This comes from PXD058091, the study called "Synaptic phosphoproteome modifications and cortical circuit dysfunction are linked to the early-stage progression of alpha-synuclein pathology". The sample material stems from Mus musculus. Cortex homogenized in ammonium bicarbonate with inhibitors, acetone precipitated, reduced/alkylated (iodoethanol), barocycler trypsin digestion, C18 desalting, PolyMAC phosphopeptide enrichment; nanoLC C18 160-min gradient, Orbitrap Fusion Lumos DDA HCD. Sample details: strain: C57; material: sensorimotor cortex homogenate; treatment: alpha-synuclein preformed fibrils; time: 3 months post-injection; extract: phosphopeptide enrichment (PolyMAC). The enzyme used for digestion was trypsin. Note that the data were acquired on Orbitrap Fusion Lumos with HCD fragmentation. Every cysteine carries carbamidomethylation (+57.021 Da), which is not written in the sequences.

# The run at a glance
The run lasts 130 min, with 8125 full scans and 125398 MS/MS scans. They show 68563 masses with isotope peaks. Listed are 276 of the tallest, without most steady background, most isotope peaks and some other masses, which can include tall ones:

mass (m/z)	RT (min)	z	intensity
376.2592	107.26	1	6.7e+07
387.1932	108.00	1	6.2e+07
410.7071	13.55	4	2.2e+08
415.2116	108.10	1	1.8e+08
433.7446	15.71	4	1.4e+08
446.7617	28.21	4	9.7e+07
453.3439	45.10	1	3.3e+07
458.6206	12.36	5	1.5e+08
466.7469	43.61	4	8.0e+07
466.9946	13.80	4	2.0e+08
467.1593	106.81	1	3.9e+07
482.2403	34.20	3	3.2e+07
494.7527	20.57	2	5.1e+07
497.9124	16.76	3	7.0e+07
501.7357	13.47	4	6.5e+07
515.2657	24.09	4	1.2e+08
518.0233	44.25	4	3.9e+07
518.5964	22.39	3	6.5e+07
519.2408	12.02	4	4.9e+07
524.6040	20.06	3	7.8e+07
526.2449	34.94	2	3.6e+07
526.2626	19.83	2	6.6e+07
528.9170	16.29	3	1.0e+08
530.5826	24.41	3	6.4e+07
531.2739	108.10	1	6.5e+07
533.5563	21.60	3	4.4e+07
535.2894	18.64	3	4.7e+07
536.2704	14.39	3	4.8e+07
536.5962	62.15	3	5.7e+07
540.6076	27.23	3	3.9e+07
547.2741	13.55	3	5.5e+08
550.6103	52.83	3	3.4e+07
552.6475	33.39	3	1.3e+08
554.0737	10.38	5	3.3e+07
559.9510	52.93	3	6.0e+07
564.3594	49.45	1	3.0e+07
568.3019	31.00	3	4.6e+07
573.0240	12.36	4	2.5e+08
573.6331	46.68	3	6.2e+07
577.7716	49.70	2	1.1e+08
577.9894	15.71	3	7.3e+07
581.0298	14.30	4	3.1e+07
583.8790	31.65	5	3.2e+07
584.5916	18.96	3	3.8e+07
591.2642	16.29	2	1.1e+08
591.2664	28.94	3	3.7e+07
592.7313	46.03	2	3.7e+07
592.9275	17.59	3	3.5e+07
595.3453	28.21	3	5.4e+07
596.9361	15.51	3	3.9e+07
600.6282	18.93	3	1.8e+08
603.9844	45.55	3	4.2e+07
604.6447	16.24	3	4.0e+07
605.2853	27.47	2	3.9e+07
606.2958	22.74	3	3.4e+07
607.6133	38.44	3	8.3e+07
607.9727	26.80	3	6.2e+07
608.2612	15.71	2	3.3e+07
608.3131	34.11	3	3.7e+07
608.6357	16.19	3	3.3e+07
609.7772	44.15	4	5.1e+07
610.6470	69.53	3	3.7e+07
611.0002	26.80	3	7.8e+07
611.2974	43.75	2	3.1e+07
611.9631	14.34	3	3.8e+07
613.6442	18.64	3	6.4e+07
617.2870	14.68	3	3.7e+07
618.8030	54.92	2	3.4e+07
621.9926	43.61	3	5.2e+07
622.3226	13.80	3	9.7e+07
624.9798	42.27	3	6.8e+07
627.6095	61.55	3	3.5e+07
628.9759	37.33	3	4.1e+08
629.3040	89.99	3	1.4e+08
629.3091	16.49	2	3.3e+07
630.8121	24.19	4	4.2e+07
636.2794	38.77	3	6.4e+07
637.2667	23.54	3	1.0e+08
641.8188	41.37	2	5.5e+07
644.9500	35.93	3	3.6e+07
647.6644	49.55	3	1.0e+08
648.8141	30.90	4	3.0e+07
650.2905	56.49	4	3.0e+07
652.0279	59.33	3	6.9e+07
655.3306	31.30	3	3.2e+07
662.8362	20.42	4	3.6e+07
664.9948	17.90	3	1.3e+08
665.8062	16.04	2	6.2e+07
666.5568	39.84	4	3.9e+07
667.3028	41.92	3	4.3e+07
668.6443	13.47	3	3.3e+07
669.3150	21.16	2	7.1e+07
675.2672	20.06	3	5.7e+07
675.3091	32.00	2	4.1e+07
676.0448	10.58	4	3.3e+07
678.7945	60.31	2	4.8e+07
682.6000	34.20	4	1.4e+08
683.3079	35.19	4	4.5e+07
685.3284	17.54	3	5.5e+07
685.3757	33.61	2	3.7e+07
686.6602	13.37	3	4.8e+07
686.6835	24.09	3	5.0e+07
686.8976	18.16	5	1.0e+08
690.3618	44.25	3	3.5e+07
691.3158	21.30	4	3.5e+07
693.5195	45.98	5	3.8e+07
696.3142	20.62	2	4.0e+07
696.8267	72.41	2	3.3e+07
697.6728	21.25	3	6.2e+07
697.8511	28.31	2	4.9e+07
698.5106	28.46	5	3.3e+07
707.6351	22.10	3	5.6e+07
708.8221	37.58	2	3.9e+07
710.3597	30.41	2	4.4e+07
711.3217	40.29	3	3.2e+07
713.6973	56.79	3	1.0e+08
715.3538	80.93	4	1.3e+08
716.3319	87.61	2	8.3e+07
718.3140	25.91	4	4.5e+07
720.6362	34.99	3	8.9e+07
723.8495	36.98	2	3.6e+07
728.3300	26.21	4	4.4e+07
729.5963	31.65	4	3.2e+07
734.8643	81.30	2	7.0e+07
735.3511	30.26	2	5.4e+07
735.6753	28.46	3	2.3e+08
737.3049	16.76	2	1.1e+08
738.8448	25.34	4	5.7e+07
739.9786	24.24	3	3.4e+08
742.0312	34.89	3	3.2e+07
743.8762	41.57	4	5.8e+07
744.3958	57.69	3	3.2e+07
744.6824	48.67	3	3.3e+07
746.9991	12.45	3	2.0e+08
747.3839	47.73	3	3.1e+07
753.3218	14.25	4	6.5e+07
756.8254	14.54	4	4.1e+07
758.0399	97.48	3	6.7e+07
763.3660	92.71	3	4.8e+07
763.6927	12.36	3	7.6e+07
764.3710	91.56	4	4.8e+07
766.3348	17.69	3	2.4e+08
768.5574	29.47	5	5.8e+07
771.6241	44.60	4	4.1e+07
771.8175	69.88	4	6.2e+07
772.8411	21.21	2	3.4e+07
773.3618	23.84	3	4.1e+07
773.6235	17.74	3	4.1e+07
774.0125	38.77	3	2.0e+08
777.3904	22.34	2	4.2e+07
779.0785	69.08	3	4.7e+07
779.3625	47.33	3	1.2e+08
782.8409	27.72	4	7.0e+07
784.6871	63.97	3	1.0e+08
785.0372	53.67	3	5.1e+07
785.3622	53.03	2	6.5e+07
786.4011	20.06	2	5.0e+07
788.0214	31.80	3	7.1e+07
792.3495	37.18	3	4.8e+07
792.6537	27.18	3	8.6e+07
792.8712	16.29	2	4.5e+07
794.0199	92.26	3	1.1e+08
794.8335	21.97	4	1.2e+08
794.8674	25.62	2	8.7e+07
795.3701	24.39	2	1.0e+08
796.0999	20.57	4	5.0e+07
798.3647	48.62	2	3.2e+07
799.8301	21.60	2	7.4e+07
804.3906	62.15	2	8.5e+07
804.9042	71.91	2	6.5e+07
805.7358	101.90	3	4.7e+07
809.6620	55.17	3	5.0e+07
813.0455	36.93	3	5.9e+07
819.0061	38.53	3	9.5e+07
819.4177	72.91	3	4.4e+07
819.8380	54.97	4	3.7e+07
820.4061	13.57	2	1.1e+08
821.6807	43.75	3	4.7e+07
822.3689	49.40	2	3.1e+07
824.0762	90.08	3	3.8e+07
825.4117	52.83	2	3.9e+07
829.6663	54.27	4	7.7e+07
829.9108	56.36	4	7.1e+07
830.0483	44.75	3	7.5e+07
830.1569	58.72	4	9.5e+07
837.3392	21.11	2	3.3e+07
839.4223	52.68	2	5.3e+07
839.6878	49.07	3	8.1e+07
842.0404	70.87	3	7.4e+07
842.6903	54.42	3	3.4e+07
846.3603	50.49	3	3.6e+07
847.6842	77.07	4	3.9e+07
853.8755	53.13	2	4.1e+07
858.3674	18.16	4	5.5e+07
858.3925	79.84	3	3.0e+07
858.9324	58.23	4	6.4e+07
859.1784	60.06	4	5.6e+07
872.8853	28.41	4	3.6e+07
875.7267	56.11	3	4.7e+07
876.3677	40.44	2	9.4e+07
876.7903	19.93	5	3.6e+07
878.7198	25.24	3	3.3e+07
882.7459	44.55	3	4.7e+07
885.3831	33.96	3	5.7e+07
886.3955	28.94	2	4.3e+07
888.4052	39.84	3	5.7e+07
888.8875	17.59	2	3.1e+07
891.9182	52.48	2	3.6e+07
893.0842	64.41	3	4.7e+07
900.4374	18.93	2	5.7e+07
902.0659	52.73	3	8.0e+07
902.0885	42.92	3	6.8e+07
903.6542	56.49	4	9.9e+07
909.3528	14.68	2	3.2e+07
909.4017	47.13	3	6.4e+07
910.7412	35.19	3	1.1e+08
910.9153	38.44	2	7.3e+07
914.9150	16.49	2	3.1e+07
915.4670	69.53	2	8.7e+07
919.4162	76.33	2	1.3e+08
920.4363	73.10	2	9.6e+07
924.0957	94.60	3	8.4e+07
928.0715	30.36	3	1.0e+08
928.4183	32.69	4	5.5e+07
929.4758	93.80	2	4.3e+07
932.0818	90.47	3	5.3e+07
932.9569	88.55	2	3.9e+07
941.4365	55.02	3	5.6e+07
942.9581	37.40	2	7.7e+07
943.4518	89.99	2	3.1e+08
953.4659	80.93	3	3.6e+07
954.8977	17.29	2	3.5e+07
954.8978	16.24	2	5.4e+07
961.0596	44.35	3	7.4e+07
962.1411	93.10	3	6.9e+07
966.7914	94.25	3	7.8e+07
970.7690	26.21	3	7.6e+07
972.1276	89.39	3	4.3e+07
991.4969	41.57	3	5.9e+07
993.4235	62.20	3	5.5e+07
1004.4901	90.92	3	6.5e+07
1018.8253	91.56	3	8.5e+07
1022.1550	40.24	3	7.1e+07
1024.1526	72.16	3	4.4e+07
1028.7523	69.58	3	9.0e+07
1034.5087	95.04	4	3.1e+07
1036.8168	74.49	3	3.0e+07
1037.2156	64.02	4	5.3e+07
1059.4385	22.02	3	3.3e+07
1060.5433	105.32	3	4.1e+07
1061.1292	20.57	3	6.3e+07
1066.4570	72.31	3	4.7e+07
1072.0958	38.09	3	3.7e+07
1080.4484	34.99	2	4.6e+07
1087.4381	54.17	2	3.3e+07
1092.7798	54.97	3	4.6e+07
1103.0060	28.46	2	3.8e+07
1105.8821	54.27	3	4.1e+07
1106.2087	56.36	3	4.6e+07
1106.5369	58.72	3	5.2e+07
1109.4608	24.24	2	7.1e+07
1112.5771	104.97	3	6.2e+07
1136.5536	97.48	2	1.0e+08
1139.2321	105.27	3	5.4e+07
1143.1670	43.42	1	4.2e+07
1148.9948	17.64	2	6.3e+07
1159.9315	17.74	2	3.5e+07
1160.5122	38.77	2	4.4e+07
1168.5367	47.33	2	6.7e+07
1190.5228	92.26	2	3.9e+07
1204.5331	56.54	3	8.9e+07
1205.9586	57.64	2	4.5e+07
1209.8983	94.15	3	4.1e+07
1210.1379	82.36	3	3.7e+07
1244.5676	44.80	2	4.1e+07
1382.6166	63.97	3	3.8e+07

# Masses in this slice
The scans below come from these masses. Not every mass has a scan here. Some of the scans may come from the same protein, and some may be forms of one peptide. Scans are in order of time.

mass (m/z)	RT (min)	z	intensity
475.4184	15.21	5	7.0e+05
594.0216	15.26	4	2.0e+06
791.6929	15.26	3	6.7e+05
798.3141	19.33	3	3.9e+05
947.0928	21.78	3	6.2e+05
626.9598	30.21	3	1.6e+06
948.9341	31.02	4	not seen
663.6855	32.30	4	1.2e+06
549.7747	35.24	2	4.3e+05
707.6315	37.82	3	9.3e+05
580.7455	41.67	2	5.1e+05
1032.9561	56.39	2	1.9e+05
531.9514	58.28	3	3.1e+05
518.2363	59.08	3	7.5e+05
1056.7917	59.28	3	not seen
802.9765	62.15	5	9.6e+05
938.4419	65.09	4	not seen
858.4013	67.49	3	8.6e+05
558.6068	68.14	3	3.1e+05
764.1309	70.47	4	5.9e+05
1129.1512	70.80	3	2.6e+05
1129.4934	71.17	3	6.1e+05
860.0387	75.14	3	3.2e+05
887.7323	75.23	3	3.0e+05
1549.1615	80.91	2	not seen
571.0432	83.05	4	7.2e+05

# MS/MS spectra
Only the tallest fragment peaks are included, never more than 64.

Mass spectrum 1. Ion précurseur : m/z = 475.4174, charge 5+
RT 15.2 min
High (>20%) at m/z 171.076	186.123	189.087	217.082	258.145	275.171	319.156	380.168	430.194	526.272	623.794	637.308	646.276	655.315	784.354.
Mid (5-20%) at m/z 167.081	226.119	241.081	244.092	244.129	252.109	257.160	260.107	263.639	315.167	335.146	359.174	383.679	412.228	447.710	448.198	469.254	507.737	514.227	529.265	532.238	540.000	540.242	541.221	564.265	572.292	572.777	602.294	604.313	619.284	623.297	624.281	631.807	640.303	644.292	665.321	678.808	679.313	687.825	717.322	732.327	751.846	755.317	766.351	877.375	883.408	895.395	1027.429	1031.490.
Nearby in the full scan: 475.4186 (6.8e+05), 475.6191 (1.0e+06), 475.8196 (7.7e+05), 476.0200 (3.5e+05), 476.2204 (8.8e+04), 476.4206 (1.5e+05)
Best match: SEGKEDVDKMQVDQEEGGHQK
P(correct): 99%
Lower-ranked matches: none close
Protein: Heat shock 70 kDa protein 4L (Hspa4l, P48722)
Marked peaks:
mz,ion
526.272,y5
189.087,a2
655.315,y6
258.145,y2-NH3
186.123,int(GK)
784.354,y7
217.082,b2
637.308,y6-H2O
319.156,y6-H2O(2+)
380.168,int(GGHQ)
430.194,int(GKED)
275.171,y2
646.276,b6
624.281,b11(2+)
263.639,y5(2+)
895.395,y8-NH3
766.351,y7-H2O
448.198,y8-NH3(2+)
359.174,int(MQV)
619.284,y11-NH3(2+)
257.160,y2-H2O
252.109,int(GGH)
447.710,y8-H2O(2+)
412.228,y3
244.092,int(DQ)
1027.429,y9
383.679,y7-H2O(2+)
260.107,int(MQ)
469.254,y4
315.167,int(EGK)
514.227,y9(2+)
244.129,int(DK)

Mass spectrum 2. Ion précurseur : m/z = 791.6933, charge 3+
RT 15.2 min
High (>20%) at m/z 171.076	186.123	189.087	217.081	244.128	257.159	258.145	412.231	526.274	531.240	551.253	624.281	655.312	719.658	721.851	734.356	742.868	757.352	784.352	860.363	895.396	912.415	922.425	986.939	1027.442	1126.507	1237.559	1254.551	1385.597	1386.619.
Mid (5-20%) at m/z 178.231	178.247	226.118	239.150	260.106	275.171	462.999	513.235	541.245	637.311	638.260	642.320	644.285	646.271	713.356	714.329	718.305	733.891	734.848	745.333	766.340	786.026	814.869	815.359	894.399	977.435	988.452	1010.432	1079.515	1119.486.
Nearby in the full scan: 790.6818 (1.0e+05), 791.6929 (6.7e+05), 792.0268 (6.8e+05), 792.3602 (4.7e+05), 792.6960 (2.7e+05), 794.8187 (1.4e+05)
The same neutral mass as scan 1, in a different charge state and at about the same time. Shared peaks include scan 1's b6, b11(2+), y2, y3, y5, y6, y7 and y9.
Best match: SEGKEDVDKMQVDQEEGGHQK
P(correct): 99%
Lower-ranked matches: none close
Protein: Heat shock 70 kDa protein 4L (Hspa4l, P48722)
Marked peaks:
mz,ion
186.123,int(GK)
1027.442,y9
1126.507,y10
189.087,a2
895.396,y8-NH3
655.312,y6
217.081,b2
860.363,b8
784.352,y7
912.415,y8
526.274,y5
258.145,y2-NH3
244.128,int(DK)
624.281,b11(2+)
531.240,b5
257.159,y2-H2O
412.231,y3
1385.597,y12
1237.559,y11-NH3
1254.551,y11
551.253,b10-H2O(2+)
757.352,y13(2+)
745.333,b7
977.435,y17-H2O(2+)
1119.486,b10
1010.432,y9-NH3
275.171,y2
814.869,y14(2+)
766.340,y7-H2O
894.399,y8-H2O
513.235,b5-H2O
988.452,b9
260.106,int(MQ)
646.271,b6
786.026,prec-NH3(3+)
637.311,y6-H2O

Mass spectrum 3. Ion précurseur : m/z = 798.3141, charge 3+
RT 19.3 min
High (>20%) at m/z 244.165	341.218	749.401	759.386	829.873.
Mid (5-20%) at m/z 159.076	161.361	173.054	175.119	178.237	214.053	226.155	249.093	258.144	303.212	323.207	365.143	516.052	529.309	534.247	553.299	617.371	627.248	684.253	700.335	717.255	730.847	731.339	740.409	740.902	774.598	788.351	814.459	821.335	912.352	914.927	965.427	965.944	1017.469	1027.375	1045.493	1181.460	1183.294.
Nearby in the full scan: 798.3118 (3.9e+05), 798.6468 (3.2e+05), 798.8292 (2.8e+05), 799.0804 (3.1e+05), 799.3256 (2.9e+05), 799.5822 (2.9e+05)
Best match: TGSEHN[+0.9840]GPMDGQSGSET[+79.9663]SPDPPK
P(correct): 90%
Lower-ranked matches: none close
Protein: Heat shock 70 kDa protein 4L (Hspa4l, P48722)
Marked peaks:
mz,ion
341.218,y3
244.165,y2
226.155,y2-H2O
1181.460,y11
159.076,b2
821.335,y7
684.253,b7
1027.375,b10
553.299,y5
323.207,y3-H2O
912.352,b9
627.248,b6

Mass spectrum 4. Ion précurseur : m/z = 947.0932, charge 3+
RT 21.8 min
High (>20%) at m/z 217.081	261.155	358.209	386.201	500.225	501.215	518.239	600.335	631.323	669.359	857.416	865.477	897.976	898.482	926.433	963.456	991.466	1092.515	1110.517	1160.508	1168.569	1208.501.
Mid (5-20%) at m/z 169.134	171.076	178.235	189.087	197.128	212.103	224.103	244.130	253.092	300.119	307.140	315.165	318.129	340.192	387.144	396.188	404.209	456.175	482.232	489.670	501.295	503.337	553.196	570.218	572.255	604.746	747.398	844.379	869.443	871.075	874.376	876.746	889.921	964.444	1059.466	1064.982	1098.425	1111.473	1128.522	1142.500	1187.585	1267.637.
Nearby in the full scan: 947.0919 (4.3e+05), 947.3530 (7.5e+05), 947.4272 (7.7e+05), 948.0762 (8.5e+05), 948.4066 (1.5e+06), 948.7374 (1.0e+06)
Best match: KDAEAGGSQSQTPGSTASSEPVS[+79.9663]PVQEK
P(correct): 90%
Lower-ranked matches: none close
Protein: Rho GTPase-activating protein 32 (Arhgap32, Q811P8)
Marked peaks:
mz,ion
865.477,y8-H3PO4
963.456,y8
1160.508,b12
600.335,y5
1168.569,y11-H3PO4
1092.515,y9
669.359,y6-H3PO4
386.201,y3-H2O
482.232,y8(2+)
1142.500,b12-H2O
244.130,b2
844.379,b9
874.376,b19(2+)
1059.466,b11
315.165,b3
1111.473,b23-H2O(2+)
404.209,y3
572.255,b12-NH3(2+)

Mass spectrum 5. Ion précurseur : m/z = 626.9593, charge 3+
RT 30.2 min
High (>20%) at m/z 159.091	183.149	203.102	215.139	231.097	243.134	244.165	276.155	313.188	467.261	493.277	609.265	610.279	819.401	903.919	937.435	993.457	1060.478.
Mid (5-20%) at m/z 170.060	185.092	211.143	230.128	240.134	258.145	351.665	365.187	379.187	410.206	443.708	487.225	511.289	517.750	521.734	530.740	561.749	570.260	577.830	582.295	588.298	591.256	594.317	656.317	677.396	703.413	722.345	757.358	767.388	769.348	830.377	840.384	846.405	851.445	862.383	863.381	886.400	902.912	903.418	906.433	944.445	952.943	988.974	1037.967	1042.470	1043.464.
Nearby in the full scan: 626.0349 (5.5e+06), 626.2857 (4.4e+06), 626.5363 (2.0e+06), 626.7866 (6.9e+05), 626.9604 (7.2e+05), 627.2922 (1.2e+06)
Best match: TEKNHFESSPLPTS[+79.9663]PK
P(correct): 98%
Lower-ranked matches: none close
Protein: Potassium voltage-gated channel subfamily B member 1 (Kcnb1, Q03717)
Marked peaks:
mz,ion
609.265,y5
819.401,y7
203.102,a2
313.188,y3-H3PO4
231.097,b2
244.165,y2
183.149,int(PL-CO)
993.457,y9
1060.478,b9
258.145,int(EK)
443.708,b7(2+)
511.289,y5-H3PO4
722.345,y6
521.734,b9-H2O(2+)
530.740,b9(2+)
185.092,int(SP)
570.260,b10-H2O(2+)
240.134,int(EK-H2O)
410.206,y7(2+)
379.187,b6(2+)
757.358,b6
1043.464,b9-H2O isotope
487.225,b8(2+)
211.143,int(PL)
886.400,b7
561.749,y10(2+)
1042.470,b9-H2O
906.433,y8
591.256,y5-H2O

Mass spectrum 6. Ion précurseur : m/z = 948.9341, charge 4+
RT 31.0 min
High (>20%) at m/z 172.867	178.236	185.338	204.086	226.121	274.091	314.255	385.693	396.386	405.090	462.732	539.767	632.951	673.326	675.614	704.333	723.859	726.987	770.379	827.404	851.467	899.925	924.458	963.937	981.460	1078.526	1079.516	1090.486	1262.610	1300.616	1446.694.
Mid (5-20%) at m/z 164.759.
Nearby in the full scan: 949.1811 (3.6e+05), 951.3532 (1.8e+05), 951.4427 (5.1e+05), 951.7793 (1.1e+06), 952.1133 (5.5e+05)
Best match: RRDSDMAS[+79.9663]HIQQPGGHGNPGPAPSPSPGPGPGPGASER
P(correct): 55%
Lower-ranked matches: RRDS[+79.9663]DMASHIQQPGGHGNPGPAPSPSPGPGPGPGASER, 30%
Protein: Asc-type amino acid transporter 1 (Slc7a10, P63115)
Marked peaks (top candidate):
mz,ion
1078.526,y12
539.767,y12(2+)
770.379,y8
963.937,b18-H3PO4(2+)
462.732,y10(2+)
1446.694,y16
1262.610,y14
924.458,y10
981.460,y11
385.693,y8(2+)
726.987,b20(3+)
675.614,b18(3+)
704.333,b12-H3PO4(2+)
723.859,y16(2+)
827.404,y9
673.326,y7

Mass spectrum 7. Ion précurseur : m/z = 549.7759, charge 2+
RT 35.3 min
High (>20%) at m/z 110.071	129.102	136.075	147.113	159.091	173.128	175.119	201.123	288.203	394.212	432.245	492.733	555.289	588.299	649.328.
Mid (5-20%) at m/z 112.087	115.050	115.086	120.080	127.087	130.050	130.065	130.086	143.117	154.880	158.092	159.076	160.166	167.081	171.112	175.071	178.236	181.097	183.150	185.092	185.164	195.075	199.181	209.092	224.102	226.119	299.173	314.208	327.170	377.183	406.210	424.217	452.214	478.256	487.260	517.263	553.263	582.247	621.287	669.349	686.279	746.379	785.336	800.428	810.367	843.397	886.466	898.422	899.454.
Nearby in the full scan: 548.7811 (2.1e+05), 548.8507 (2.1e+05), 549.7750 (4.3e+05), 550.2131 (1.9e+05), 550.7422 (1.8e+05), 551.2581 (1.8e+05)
Best match: SLLVSS[+79.9663]PSTK
P(correct): 55%
Lower-ranked matches: SLLVS[+79.9663]SPSTK, 25%
Protein: Rho GTPase-activating protein 32 (Arhgap32, Q811P8), if the peptide is right
Marked peaks (top candidate):
mz,ion
129.102,y1-H2O
173.128,a2
201.123,b2
588.299,y6-H3PO4
432.245,y4
147.113,y1
130.086,y1-NH3
898.422,y8
785.336,y7
686.279,y6
314.208,b3

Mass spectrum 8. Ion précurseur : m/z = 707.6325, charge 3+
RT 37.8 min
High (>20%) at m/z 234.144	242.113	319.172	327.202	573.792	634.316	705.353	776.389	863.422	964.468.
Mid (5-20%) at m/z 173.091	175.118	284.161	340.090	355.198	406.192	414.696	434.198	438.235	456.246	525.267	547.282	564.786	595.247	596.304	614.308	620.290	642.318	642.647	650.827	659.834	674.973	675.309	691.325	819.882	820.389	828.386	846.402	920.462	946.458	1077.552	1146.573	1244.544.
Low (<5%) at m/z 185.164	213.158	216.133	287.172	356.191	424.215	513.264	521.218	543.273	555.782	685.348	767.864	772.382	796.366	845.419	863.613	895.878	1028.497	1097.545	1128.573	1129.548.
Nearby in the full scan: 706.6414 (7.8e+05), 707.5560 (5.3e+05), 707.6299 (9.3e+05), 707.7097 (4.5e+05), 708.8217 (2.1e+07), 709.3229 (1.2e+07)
Best match: SAKS[+79.9663]EES[+79.9663]LTSLHAVDGDSK
P(correct): 50%
Lower-ranked matches: S[+79.9663]AKSEES[+79.9663]LTSLHAVDGDSK, 15%; SAKS[+79.9663]EESLT[+79.9663]SLHAVDGDSK, 5%; S[+79.9663]AKS[+79.9663]EESLTSLHAVDGDSK, 5%
Protein: Rho GTPase-activating protein 32 (Arhgap32, Q811P8), if the peptide is right
Marked peaks (top candidate):
mz,ion
234.144,y2
691.325,y7
828.386,y8
675.309,prec-H3PO4(3+) isotope
620.290,y6
674.973,prec-H3PO4(3+)
406.192,y4
414.696,y8(2+)
1028.497,y10
216.133,y2-H2O
287.172,b3
521.218,y5
1129.548,y11
356.191,b4-H3PO4

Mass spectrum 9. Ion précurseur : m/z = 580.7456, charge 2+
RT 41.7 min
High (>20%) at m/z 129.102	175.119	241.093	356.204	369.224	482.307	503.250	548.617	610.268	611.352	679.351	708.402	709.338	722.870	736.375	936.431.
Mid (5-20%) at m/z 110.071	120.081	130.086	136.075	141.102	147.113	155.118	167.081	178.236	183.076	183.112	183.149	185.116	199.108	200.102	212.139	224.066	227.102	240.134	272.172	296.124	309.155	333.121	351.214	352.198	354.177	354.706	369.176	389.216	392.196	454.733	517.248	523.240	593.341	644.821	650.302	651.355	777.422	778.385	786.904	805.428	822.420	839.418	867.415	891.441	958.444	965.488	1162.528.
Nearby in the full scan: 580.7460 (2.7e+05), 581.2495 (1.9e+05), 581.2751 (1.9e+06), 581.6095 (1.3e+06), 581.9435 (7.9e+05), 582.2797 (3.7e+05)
Best match: NGS[+79.9663]IVSMNMK
P(correct): 99%
Lower-ranked matches: none close
Protein: Potassium voltage-gated channel subfamily B member 1 (Kcnb1, Q03717)
Marked peaks:
mz,ion
610.268,y5
709.338,y6
241.093,b3-H3PO4
129.102,y1-H2O
822.420,y7
523.240,y4
147.113,y1
130.086,y1-NH3
891.441,y8-H3PO4
354.177,b4-H3PO4
392.196,y3

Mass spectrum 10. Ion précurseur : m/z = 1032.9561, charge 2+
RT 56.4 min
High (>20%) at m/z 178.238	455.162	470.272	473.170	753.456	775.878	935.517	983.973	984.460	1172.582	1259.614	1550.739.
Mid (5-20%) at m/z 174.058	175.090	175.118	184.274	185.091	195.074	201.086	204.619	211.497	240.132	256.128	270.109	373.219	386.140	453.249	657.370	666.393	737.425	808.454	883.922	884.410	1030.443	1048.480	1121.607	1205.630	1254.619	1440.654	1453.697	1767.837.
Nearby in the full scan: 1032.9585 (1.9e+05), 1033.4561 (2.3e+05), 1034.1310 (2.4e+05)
Best match: AES[+79.9663]FPGHSCGFAAPVPPTR
P(correct): 99%
Lower-ranked matches: none close
Protein: Rho GTPase-activating protein 32 (Arhgap32, Q811P8)
Marked peaks:
mz,ion
1259.614,y12
470.272,y4
983.973,prec-H3PO4(2+)
775.878,y15(2+)
1550.739,y15
1172.582,y11
666.393,y6
270.109,b3-H3PO4
883.922,y17-H3PO4(2+)
453.249,y4-NH3
1453.697,y14
240.132,int(AAP)
175.118,y1
808.454,y8
373.219,y3
737.425,y7
201.086,b2

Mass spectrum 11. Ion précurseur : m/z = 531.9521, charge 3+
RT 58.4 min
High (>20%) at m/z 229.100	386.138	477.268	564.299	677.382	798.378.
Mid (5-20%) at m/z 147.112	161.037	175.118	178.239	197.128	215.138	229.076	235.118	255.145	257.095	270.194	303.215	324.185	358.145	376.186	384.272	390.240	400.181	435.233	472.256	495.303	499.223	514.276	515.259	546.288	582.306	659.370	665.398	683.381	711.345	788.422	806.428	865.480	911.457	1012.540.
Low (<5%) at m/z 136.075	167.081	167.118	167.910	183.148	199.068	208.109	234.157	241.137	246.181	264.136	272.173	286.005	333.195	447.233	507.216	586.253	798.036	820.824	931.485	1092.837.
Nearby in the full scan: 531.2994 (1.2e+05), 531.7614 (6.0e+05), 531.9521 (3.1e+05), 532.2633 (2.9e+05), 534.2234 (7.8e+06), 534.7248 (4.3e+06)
Best match: RIPQSTLSEFYPR
P(correct): 99%
Lower-ranked matches: none close
Protein: V-type proton ATPase subunit B, brain isoform (Atp6v1b2, P62814)
Marked peaks:
mz,ion
798.378,y6
582.306,y4
175.118,y1
683.381,b6
711.345,y5
911.457,y7
1012.540,b9
435.233,y3
495.303,b4
270.194,b2
865.480,b8-H2O
255.145,y2-NH3
272.173,y2
447.233,y7-H2O(2+)
136.075,Imm-Y

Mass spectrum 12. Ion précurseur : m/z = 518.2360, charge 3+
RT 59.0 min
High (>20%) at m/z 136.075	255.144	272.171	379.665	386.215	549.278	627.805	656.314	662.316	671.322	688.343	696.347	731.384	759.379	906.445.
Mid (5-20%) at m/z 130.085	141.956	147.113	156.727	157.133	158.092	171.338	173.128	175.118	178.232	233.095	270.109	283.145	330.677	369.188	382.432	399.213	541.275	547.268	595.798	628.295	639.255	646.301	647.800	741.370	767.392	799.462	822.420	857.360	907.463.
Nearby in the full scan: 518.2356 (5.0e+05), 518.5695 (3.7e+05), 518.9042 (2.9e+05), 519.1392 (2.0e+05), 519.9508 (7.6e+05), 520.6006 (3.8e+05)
Best match: LSS[+79.9663]RDFAFYNPR
P(correct): 95%
Lower-ranked matches: none close
Protein: Rho GTPase-activating protein 32 (Arhgap32, Q811P8)
Marked peaks:
mz,ion
549.278,y4
696.347,y5
136.075,Imm-Y
671.322,y11-H3PO4(2+)
386.215,y3
759.379,b7-H3PO4
272.171,y2
255.144,y2-NH3
906.445,b8-H3PO4
627.805,y10-H3PO4(2+)
688.343,b6-H3PO4
175.118,y1
857.360,b7
767.392,y6
639.255,b5
369.188,y3-NH3
541.275,b5-H3PO4
173.128,a2
158.092,y1-NH3

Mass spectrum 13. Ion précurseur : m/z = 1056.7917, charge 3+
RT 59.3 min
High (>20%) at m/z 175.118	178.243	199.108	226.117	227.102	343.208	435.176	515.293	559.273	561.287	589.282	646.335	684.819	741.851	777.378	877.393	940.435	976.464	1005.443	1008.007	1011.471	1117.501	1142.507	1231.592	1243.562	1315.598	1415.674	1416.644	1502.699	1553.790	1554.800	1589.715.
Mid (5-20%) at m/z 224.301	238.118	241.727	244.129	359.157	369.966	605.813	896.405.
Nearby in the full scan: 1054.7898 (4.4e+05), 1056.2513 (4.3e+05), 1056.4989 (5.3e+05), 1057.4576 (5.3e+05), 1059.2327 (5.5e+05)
Best match: DKAHHPLSGS[+79.9663]PEENSSTATMAYMMATPAR
P(correct): 70%
Lower-ranked matches: DKAHHPLS[+79.9663]GSPEENSSTATMAYMMATPAR, 15%; DKAHHPLSGSPEENS[+79.9663]STATMAYMMATPAR, 5%
Protein: Rho GTPase-activating protein 32 (Arhgap32, Q811P8)
Marked peaks (top candidate):
mz,ion
1011.471,y9
1243.562,y11
940.435,y8
589.282,b5
777.378,y7
1142.507,y10
646.335,y6
227.102,b2-NH3
343.208,y3
175.118,y1
226.117,b2-H2O
561.287,a5
199.108,int(TP)
515.293,y5
1502.699,y14
1589.715,y15
435.176,int(MMAT)
244.129,b2

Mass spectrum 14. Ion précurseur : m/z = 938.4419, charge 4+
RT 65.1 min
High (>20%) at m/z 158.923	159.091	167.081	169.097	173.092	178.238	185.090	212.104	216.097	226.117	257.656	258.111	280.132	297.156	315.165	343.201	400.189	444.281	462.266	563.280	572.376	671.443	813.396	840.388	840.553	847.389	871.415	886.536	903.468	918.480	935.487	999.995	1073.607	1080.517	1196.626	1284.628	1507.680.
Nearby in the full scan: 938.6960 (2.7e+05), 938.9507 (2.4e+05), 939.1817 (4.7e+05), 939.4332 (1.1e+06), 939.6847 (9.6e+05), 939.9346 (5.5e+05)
Best match: QSVVS[+79.9663]PSSTTQSLGHSHNSPSSEFEWSQVKPSLK picked at isotope +1
P(correct): 25%
Lower-ranked matches: QSVVSPS[+79.9663]STTQSLGHSHNSPSSEFEWSQVKPSLK picked at isotope +1, 10%; QSVVSPSS[+79.9663]TTQSLGHSHNSPSSEFEWSQVKPSLK picked at isotope +1, 10%
Protein: Ankyrin repeat domain 50 (Ankrd50, F7BE84), if the peptide is right
Marked peaks (top candidate):
mz,ion
444.281,y4
216.097,b2
886.536,y8
1284.628,y23(2+)
297.156,b3-H2O
159.091,Imm-W
671.443,y6
315.165,b3
572.376,y5

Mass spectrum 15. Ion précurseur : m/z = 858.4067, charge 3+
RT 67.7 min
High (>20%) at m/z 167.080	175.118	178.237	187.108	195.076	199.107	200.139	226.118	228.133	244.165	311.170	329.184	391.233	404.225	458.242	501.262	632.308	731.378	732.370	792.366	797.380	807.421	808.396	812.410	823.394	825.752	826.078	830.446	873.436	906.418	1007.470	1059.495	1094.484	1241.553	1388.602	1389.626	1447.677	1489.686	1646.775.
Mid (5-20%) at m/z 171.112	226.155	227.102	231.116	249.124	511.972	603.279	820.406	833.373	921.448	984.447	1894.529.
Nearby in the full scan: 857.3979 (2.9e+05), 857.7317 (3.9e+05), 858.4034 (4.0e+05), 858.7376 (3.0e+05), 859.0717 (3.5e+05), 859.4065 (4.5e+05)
Best match: KGESVMVVPTLS[+79.9663]EEEAKQCFPK
P(correct): 70%
Lower-ranked matches: KGESVMVVPT[+79.9663]LSEEEAKQCFPK, 20%
Protein: Peroxiredoxin-6 (Prdx6, O08709)
Marked peaks (top candidate):
mz,ion
830.446,b8
244.165,y2
311.170,int(EAK-H2O)
823.394,y14-H3PO4(2+)
731.378,b7
632.308,b6
391.233,y3
807.421,y6
329.184,int(EAK)
825.752,prec-H3PO4(3+)
501.262,b5
1447.677,y12-H3PO4
226.155,y2-H2O

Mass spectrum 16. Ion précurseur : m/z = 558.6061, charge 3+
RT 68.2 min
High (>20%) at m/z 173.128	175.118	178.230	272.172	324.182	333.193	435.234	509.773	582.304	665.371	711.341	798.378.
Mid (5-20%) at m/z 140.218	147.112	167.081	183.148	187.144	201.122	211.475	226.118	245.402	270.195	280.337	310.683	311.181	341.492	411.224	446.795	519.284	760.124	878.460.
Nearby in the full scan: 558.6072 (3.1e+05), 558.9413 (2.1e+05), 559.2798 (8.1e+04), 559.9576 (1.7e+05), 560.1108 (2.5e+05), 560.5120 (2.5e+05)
Compared with scan 11, the neutral mass is about 79.96 Da heavier. Shared peaks include that scan's b2, y1, y2, y3, y4, y5 and y6.
Best match: RIPQS[+79.9663]TLSEFYPR
P(correct): 75%
Lower-ranked matches: RIPQST[+79.9663]LSEFYPR, 25%
Protein: V-type proton ATPase subunit B, brain isoform (Atp6v1b2, P62814)
Marked peaks (top candidate):
mz,ion
798.378,y6
582.304,y4
272.172,y2
665.371,b6-H3PO4
711.341,y5
435.234,y3
173.128,int(LS-CO)
175.118,y1
333.193,b6-H3PO4(2+)
201.122,int(LS)
226.118,int(PQ)
270.195,b2

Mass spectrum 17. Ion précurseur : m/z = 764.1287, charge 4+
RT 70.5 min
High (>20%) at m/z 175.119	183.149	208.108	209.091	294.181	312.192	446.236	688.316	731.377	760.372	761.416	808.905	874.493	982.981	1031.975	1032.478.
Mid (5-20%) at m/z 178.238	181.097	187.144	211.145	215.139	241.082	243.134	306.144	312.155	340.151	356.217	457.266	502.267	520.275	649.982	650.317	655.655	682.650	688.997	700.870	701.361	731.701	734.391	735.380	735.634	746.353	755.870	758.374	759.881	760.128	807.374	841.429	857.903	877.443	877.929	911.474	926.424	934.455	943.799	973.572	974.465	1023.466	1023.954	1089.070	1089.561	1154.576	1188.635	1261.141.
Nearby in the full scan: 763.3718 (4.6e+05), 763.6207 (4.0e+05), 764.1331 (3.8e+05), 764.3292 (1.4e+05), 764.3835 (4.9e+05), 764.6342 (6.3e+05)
Best match: QPPLTLELVPNHTDSLNSSQRLS[+79.9663]PSSR
P(correct): 45%
Lower-ranked matches: QPPLTLELVPNHTDS[+79.9663]LNSSQRLSPSSR, 25%; QPPLTLELVPNHTDSLNS[+79.9663]SQRLSPSSR, 10%; QPPLTLELVPNHTDSLNSS[+79.9663]QRLSPSSR, 10%
Protein: Ral GTPase-activating protein subunit beta (Ralgapb, Q8BQZ4)
Marked peaks (top candidate):
mz,ion
982.981,y18-H3PO4(2+)
1032.478,y18(2+) isotope
446.236,y4
183.149,int(PL-CO)
208.108,b2-H2O
808.905,y15-H3PO4(2+)
175.119,y1
688.316,y18(3+)
209.091,b2-NH3
294.181,int(PLT-H2O)
1031.975,y18(2+)
312.192,int(PLT)
874.493,b8-H2O
761.416,b7-H2O
758.374,y14-H3PO4(2+)
243.134,int(LE)
520.275,b5-NH3
759.881,prec-NH3(4+)
926.424,y16(2+)
700.870,y13-H3PO4(2+)
215.139,int(LT)
877.443,y16-H3PO4(2+)
973.572,b9-H2O
807.374,y14(2+)
306.144,b3-NH3
211.145,int(PL)
760.128,prec-NH3(4+) isotope
934.455,y17-H3PO4(2+)
356.217,int(LEL)
857.903,y15(2+)
457.266,int(LTLE)
1023.466,y18-NH3(2+)
1089.070,y20-H3PO4(2+)
187.144,int(LT-CO)

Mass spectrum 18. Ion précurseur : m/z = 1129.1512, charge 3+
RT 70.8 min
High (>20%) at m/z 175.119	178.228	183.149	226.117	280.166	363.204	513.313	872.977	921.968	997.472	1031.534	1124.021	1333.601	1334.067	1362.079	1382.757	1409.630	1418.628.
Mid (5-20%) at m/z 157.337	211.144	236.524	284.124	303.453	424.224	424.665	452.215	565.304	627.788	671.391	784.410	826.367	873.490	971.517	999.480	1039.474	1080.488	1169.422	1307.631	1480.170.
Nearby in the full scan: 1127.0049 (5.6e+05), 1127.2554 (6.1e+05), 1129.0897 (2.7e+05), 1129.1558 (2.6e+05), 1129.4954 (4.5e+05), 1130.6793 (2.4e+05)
Best match: DGS[+79.9663]PLLGGCSDSSGSLREEEGEDEESLPQLR
P(correct): 90%
Lower-ranked matches: none close
Protein: Junctophilin-4 (Jph4, Q80WT0)
Marked peaks:
mz,ion
1362.079,y25(2+)
1124.021,y20(2+)
1418.628,y26(2+)
513.313,y4
183.149,int(PL-CO)
1409.630,y26-H2O(2+)
175.119,y1
226.117,int(PQ)
565.304,b6-H3PO4
971.517,y8
1080.488,y19(2+)
999.480,y17-H2O(2+)
452.215,b5-H3PO4
211.144,int(PL)

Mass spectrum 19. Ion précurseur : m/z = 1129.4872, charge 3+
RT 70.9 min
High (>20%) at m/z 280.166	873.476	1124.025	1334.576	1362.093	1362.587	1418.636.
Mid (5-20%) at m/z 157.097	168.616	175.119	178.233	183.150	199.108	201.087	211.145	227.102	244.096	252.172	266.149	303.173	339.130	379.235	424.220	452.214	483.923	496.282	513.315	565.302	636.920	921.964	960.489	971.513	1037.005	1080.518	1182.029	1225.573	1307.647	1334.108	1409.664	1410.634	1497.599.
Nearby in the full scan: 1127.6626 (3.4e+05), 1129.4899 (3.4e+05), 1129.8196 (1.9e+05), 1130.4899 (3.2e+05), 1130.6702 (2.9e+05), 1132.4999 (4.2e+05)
Best match: DGS[+79.9663]PLLGGCSDSSGSLREEEGEDEESLPQLR picked at isotope +1
P(correct): 90%
Lower-ranked matches: none close
Protein: Junctophilin-4 (Jph4, Q80WT0)
Marked peaks:
mz,ion
1362.587,y25(2+) isotope
1362.093,y25(2+)
1418.636,y26(2+)
1124.025,y20(2+)
513.315,y4
452.214,b5-H3PO4
1080.518,y19(2+)
565.302,b6-H3PO4
971.513,y8
175.119,y1
1037.005,y18(2+)
339.130,b4-H3PO4
496.282,y4-NH3

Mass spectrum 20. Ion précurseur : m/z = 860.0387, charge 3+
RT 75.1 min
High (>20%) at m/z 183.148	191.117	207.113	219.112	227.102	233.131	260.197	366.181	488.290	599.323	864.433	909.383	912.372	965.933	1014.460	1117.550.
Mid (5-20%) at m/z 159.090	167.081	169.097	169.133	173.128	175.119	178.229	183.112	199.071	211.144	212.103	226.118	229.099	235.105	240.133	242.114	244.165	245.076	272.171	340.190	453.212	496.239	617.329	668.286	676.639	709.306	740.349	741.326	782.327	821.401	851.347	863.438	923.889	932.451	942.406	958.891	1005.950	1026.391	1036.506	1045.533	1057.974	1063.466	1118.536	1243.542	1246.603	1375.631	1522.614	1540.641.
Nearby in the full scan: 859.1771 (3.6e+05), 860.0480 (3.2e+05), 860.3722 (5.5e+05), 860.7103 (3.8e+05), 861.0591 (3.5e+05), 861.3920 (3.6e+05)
Best match: FAFSPLS[+79.9663]EEDEEDEQKEPMLK
P(correct): 99%
Lower-ranked matches: none close
Protein: Transmembrane protein 87A (Tmem87a, Q8BXN9)
Marked peaks:
mz,ion
488.290,y4
1014.460,y17-H3PO4(2+)
219.112,b2
191.117,a2
260.197,y2
1117.550,y9
909.383,y15-H3PO4(2+)
183.148,int(PL-CO)
227.102,int(EP)
965.933,y16-H3PO4(2+)
366.181,b3
599.323,y5-H2O
207.113,int(FS-CO)
617.329,y5
1057.974,y18-H3PO4(2+)
211.144,int(PL)
1246.603,y10
229.099,int(PM)
1375.631,y11
235.105,int(FS)
245.076,int(ED)
453.212,b4

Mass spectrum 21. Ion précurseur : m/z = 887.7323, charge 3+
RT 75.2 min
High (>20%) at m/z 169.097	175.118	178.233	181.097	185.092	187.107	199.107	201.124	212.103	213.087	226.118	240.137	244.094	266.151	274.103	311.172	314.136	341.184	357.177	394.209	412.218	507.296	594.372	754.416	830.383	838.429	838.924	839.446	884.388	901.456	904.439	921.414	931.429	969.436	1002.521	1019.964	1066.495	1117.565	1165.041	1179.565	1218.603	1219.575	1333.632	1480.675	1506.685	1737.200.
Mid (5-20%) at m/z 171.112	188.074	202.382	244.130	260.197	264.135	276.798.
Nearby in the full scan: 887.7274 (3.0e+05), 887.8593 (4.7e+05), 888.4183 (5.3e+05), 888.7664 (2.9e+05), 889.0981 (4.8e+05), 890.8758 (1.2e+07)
Best match: SLQT[+79.9663]LPTDSSAFDTDTFCPPRPK
P(correct): 60%
Lower-ranked matches: S[+79.9663]LQTLPTDSSAFDTDTFCPPRPK, 35%
Protein: Mitochondrial dynamics protein MID51 (Mief1, Q8BGV8)
Marked peaks (top candidate):
mz,ion
1019.964,y18(2+)
594.372,y5
1333.632,y11
311.172,b3-H2O
1480.675,y12
1117.565,y9
1002.521,y8
314.136,int(PTD)
1218.603,y10
901.456,y7
412.218,b4-H3PO4
754.416,y6
838.429,b8-H3PO4
201.124,b2

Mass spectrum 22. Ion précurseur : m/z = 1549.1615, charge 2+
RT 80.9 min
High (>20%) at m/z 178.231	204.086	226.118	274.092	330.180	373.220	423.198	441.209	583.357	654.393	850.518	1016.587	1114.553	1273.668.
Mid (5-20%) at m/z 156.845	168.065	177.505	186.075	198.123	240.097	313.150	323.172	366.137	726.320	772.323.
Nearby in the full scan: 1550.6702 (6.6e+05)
Best match: EMAPQSQPQEELEMGS[+79.9663]MPS[+79.9663]PVAPLPTR
P(correct): 55%
Lower-ranked matches: none close
Protein: Potassium voltage-gated channel subfamily B member 1 (Kcnb1, Q03717), if the peptide is right
Marked peaks:
mz,ion
583.357,y5
1016.587,y10-H3PO4
654.393,y6
850.518,y8
226.118,int(PQ)
441.209,int(PQSQ)
373.220,y3
1114.553,y10
726.320,y13-H2O(2+)
772.323,b7
313.150,int(PQS)
198.123,int(PQ-CO)

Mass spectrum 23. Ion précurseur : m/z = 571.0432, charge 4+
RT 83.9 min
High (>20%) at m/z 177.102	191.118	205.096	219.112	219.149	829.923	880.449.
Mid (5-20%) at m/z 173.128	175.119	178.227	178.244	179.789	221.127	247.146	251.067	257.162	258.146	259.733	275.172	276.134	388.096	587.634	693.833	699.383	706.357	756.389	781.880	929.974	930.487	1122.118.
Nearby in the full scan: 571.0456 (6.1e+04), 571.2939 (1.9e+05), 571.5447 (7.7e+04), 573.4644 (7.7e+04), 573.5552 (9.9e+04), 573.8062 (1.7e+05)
Best match: no peptide assigned

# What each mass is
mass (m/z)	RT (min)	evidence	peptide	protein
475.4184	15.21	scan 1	SEGKEDVDKMQVDQEEGGHQK	Hspa4l
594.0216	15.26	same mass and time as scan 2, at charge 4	SEGKEDVDKMQVDQEEGGHQK	Hspa4l
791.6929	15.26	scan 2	SEGKEDVDKMQVDQEEGGHQK	Hspa4l
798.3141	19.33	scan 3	TGSEHN[+0.9840]GPMDGQSGSET[+79.9663]SPDPPK	Hspa4l
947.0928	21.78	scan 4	KDAEAGGSQSQTPGSTASSEPVS[+79.9663]PVQEK	Arhgap32
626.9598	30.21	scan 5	TEKNHFESSPLPTS[+79.9663]PK	Kcnb1
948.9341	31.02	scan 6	RRDSDMAS[+79.9663]HIQQPGGHGNPGPAPSPSPGPGPGPGASER (site uncertain)	Slc7a10
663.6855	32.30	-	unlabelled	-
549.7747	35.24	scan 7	SLLVSS[+79.9663]PSTK (uncertain)	Arhgap32, if the peptide is right
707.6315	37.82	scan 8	SAKS[+79.9663]EES[+79.9663]LTSLHAVDGDSK (uncertain)	Arhgap32, if the peptide is right
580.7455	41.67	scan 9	NGS[+79.9663]IVSMNMK	Kcnb1
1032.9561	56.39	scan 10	AES[+79.9663]FPGHSCGFAAPVPPTR	Arhgap32
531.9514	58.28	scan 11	RIPQSTLSEFYPR	Atp6v1b2
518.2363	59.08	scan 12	LSS[+79.9663]RDFAFYNPR	Arhgap32
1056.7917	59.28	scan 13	DKAHHPLSGS[+79.9663]PEENSSTATMAYMMATPAR (site uncertain)	Arhgap32
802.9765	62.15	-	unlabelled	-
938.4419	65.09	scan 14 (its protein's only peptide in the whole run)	QSVVS[+79.9663]PSSTTQSLGHSHNSPSSEFEWSQVKPSLK picked at isotope +1 (only a guess)	Ankrd50, if the peptide is right (rests on one peptide)
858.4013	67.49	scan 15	KGESVMVVPTLS[+79.9663]EEEAKQCFPK (site uncertain)	Prdx6
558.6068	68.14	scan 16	RIPQS[+79.9663]TLSEFYPR (site uncertain)	Atp6v1b2
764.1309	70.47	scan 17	QPPLTLELVPNHTDSLNSSQRLS[+79.9663]PSSR (site uncertain)	Ralgapb
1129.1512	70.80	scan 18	DGS[+79.9663]PLLGGCSDSSGSLREEEGEDEESLPQLR	Jph4
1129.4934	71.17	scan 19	DGS[+79.9663]PLLGGCSDSSGSLREEEGEDEESLPQLR picked at isotope +1	Jph4
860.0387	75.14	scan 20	FAFSPLS[+79.9663]EEDEEDEQKEPMLK	Tmem87a
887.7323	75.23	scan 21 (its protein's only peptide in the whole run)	SLQT[+79.9663]LPTDSSAFDTDTFCPPRPK (site uncertain)	Mief1 (rests on one peptide)
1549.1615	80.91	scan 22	EMAPQSQPQEELEMGS[+79.9663]MPS[+79.9663]PVAPLPTR (uncertain)	Kcnb1, if the peptide is right
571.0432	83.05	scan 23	unlabelled	-

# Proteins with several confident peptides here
- Scans 1, 2 and 3: 2 peptides of Heat shock 70 kDa protein 4L (Hspa4l, P48722). These scans cover residues 519-539 and 802-824 of its 838 residues.
- Scans 4, 10, 12 and 13: 4 peptides of Rho GTPase-activating protein 32 (Arhgap32, Q811P8). These scans cover residues 834-861, 1246-1274, 1403-1421 and 1687-1698 of its 2089 residues. Scans 7 and 8 may belong here too.
- Scans 5 and 9: 2 peptides of Potassium voltage-gated channel subfamily B member 1 (Kcnb1, Q03717). These scans cover residues 442-451 and 791-806 of its 857 residues. Scan 22 may belong here too.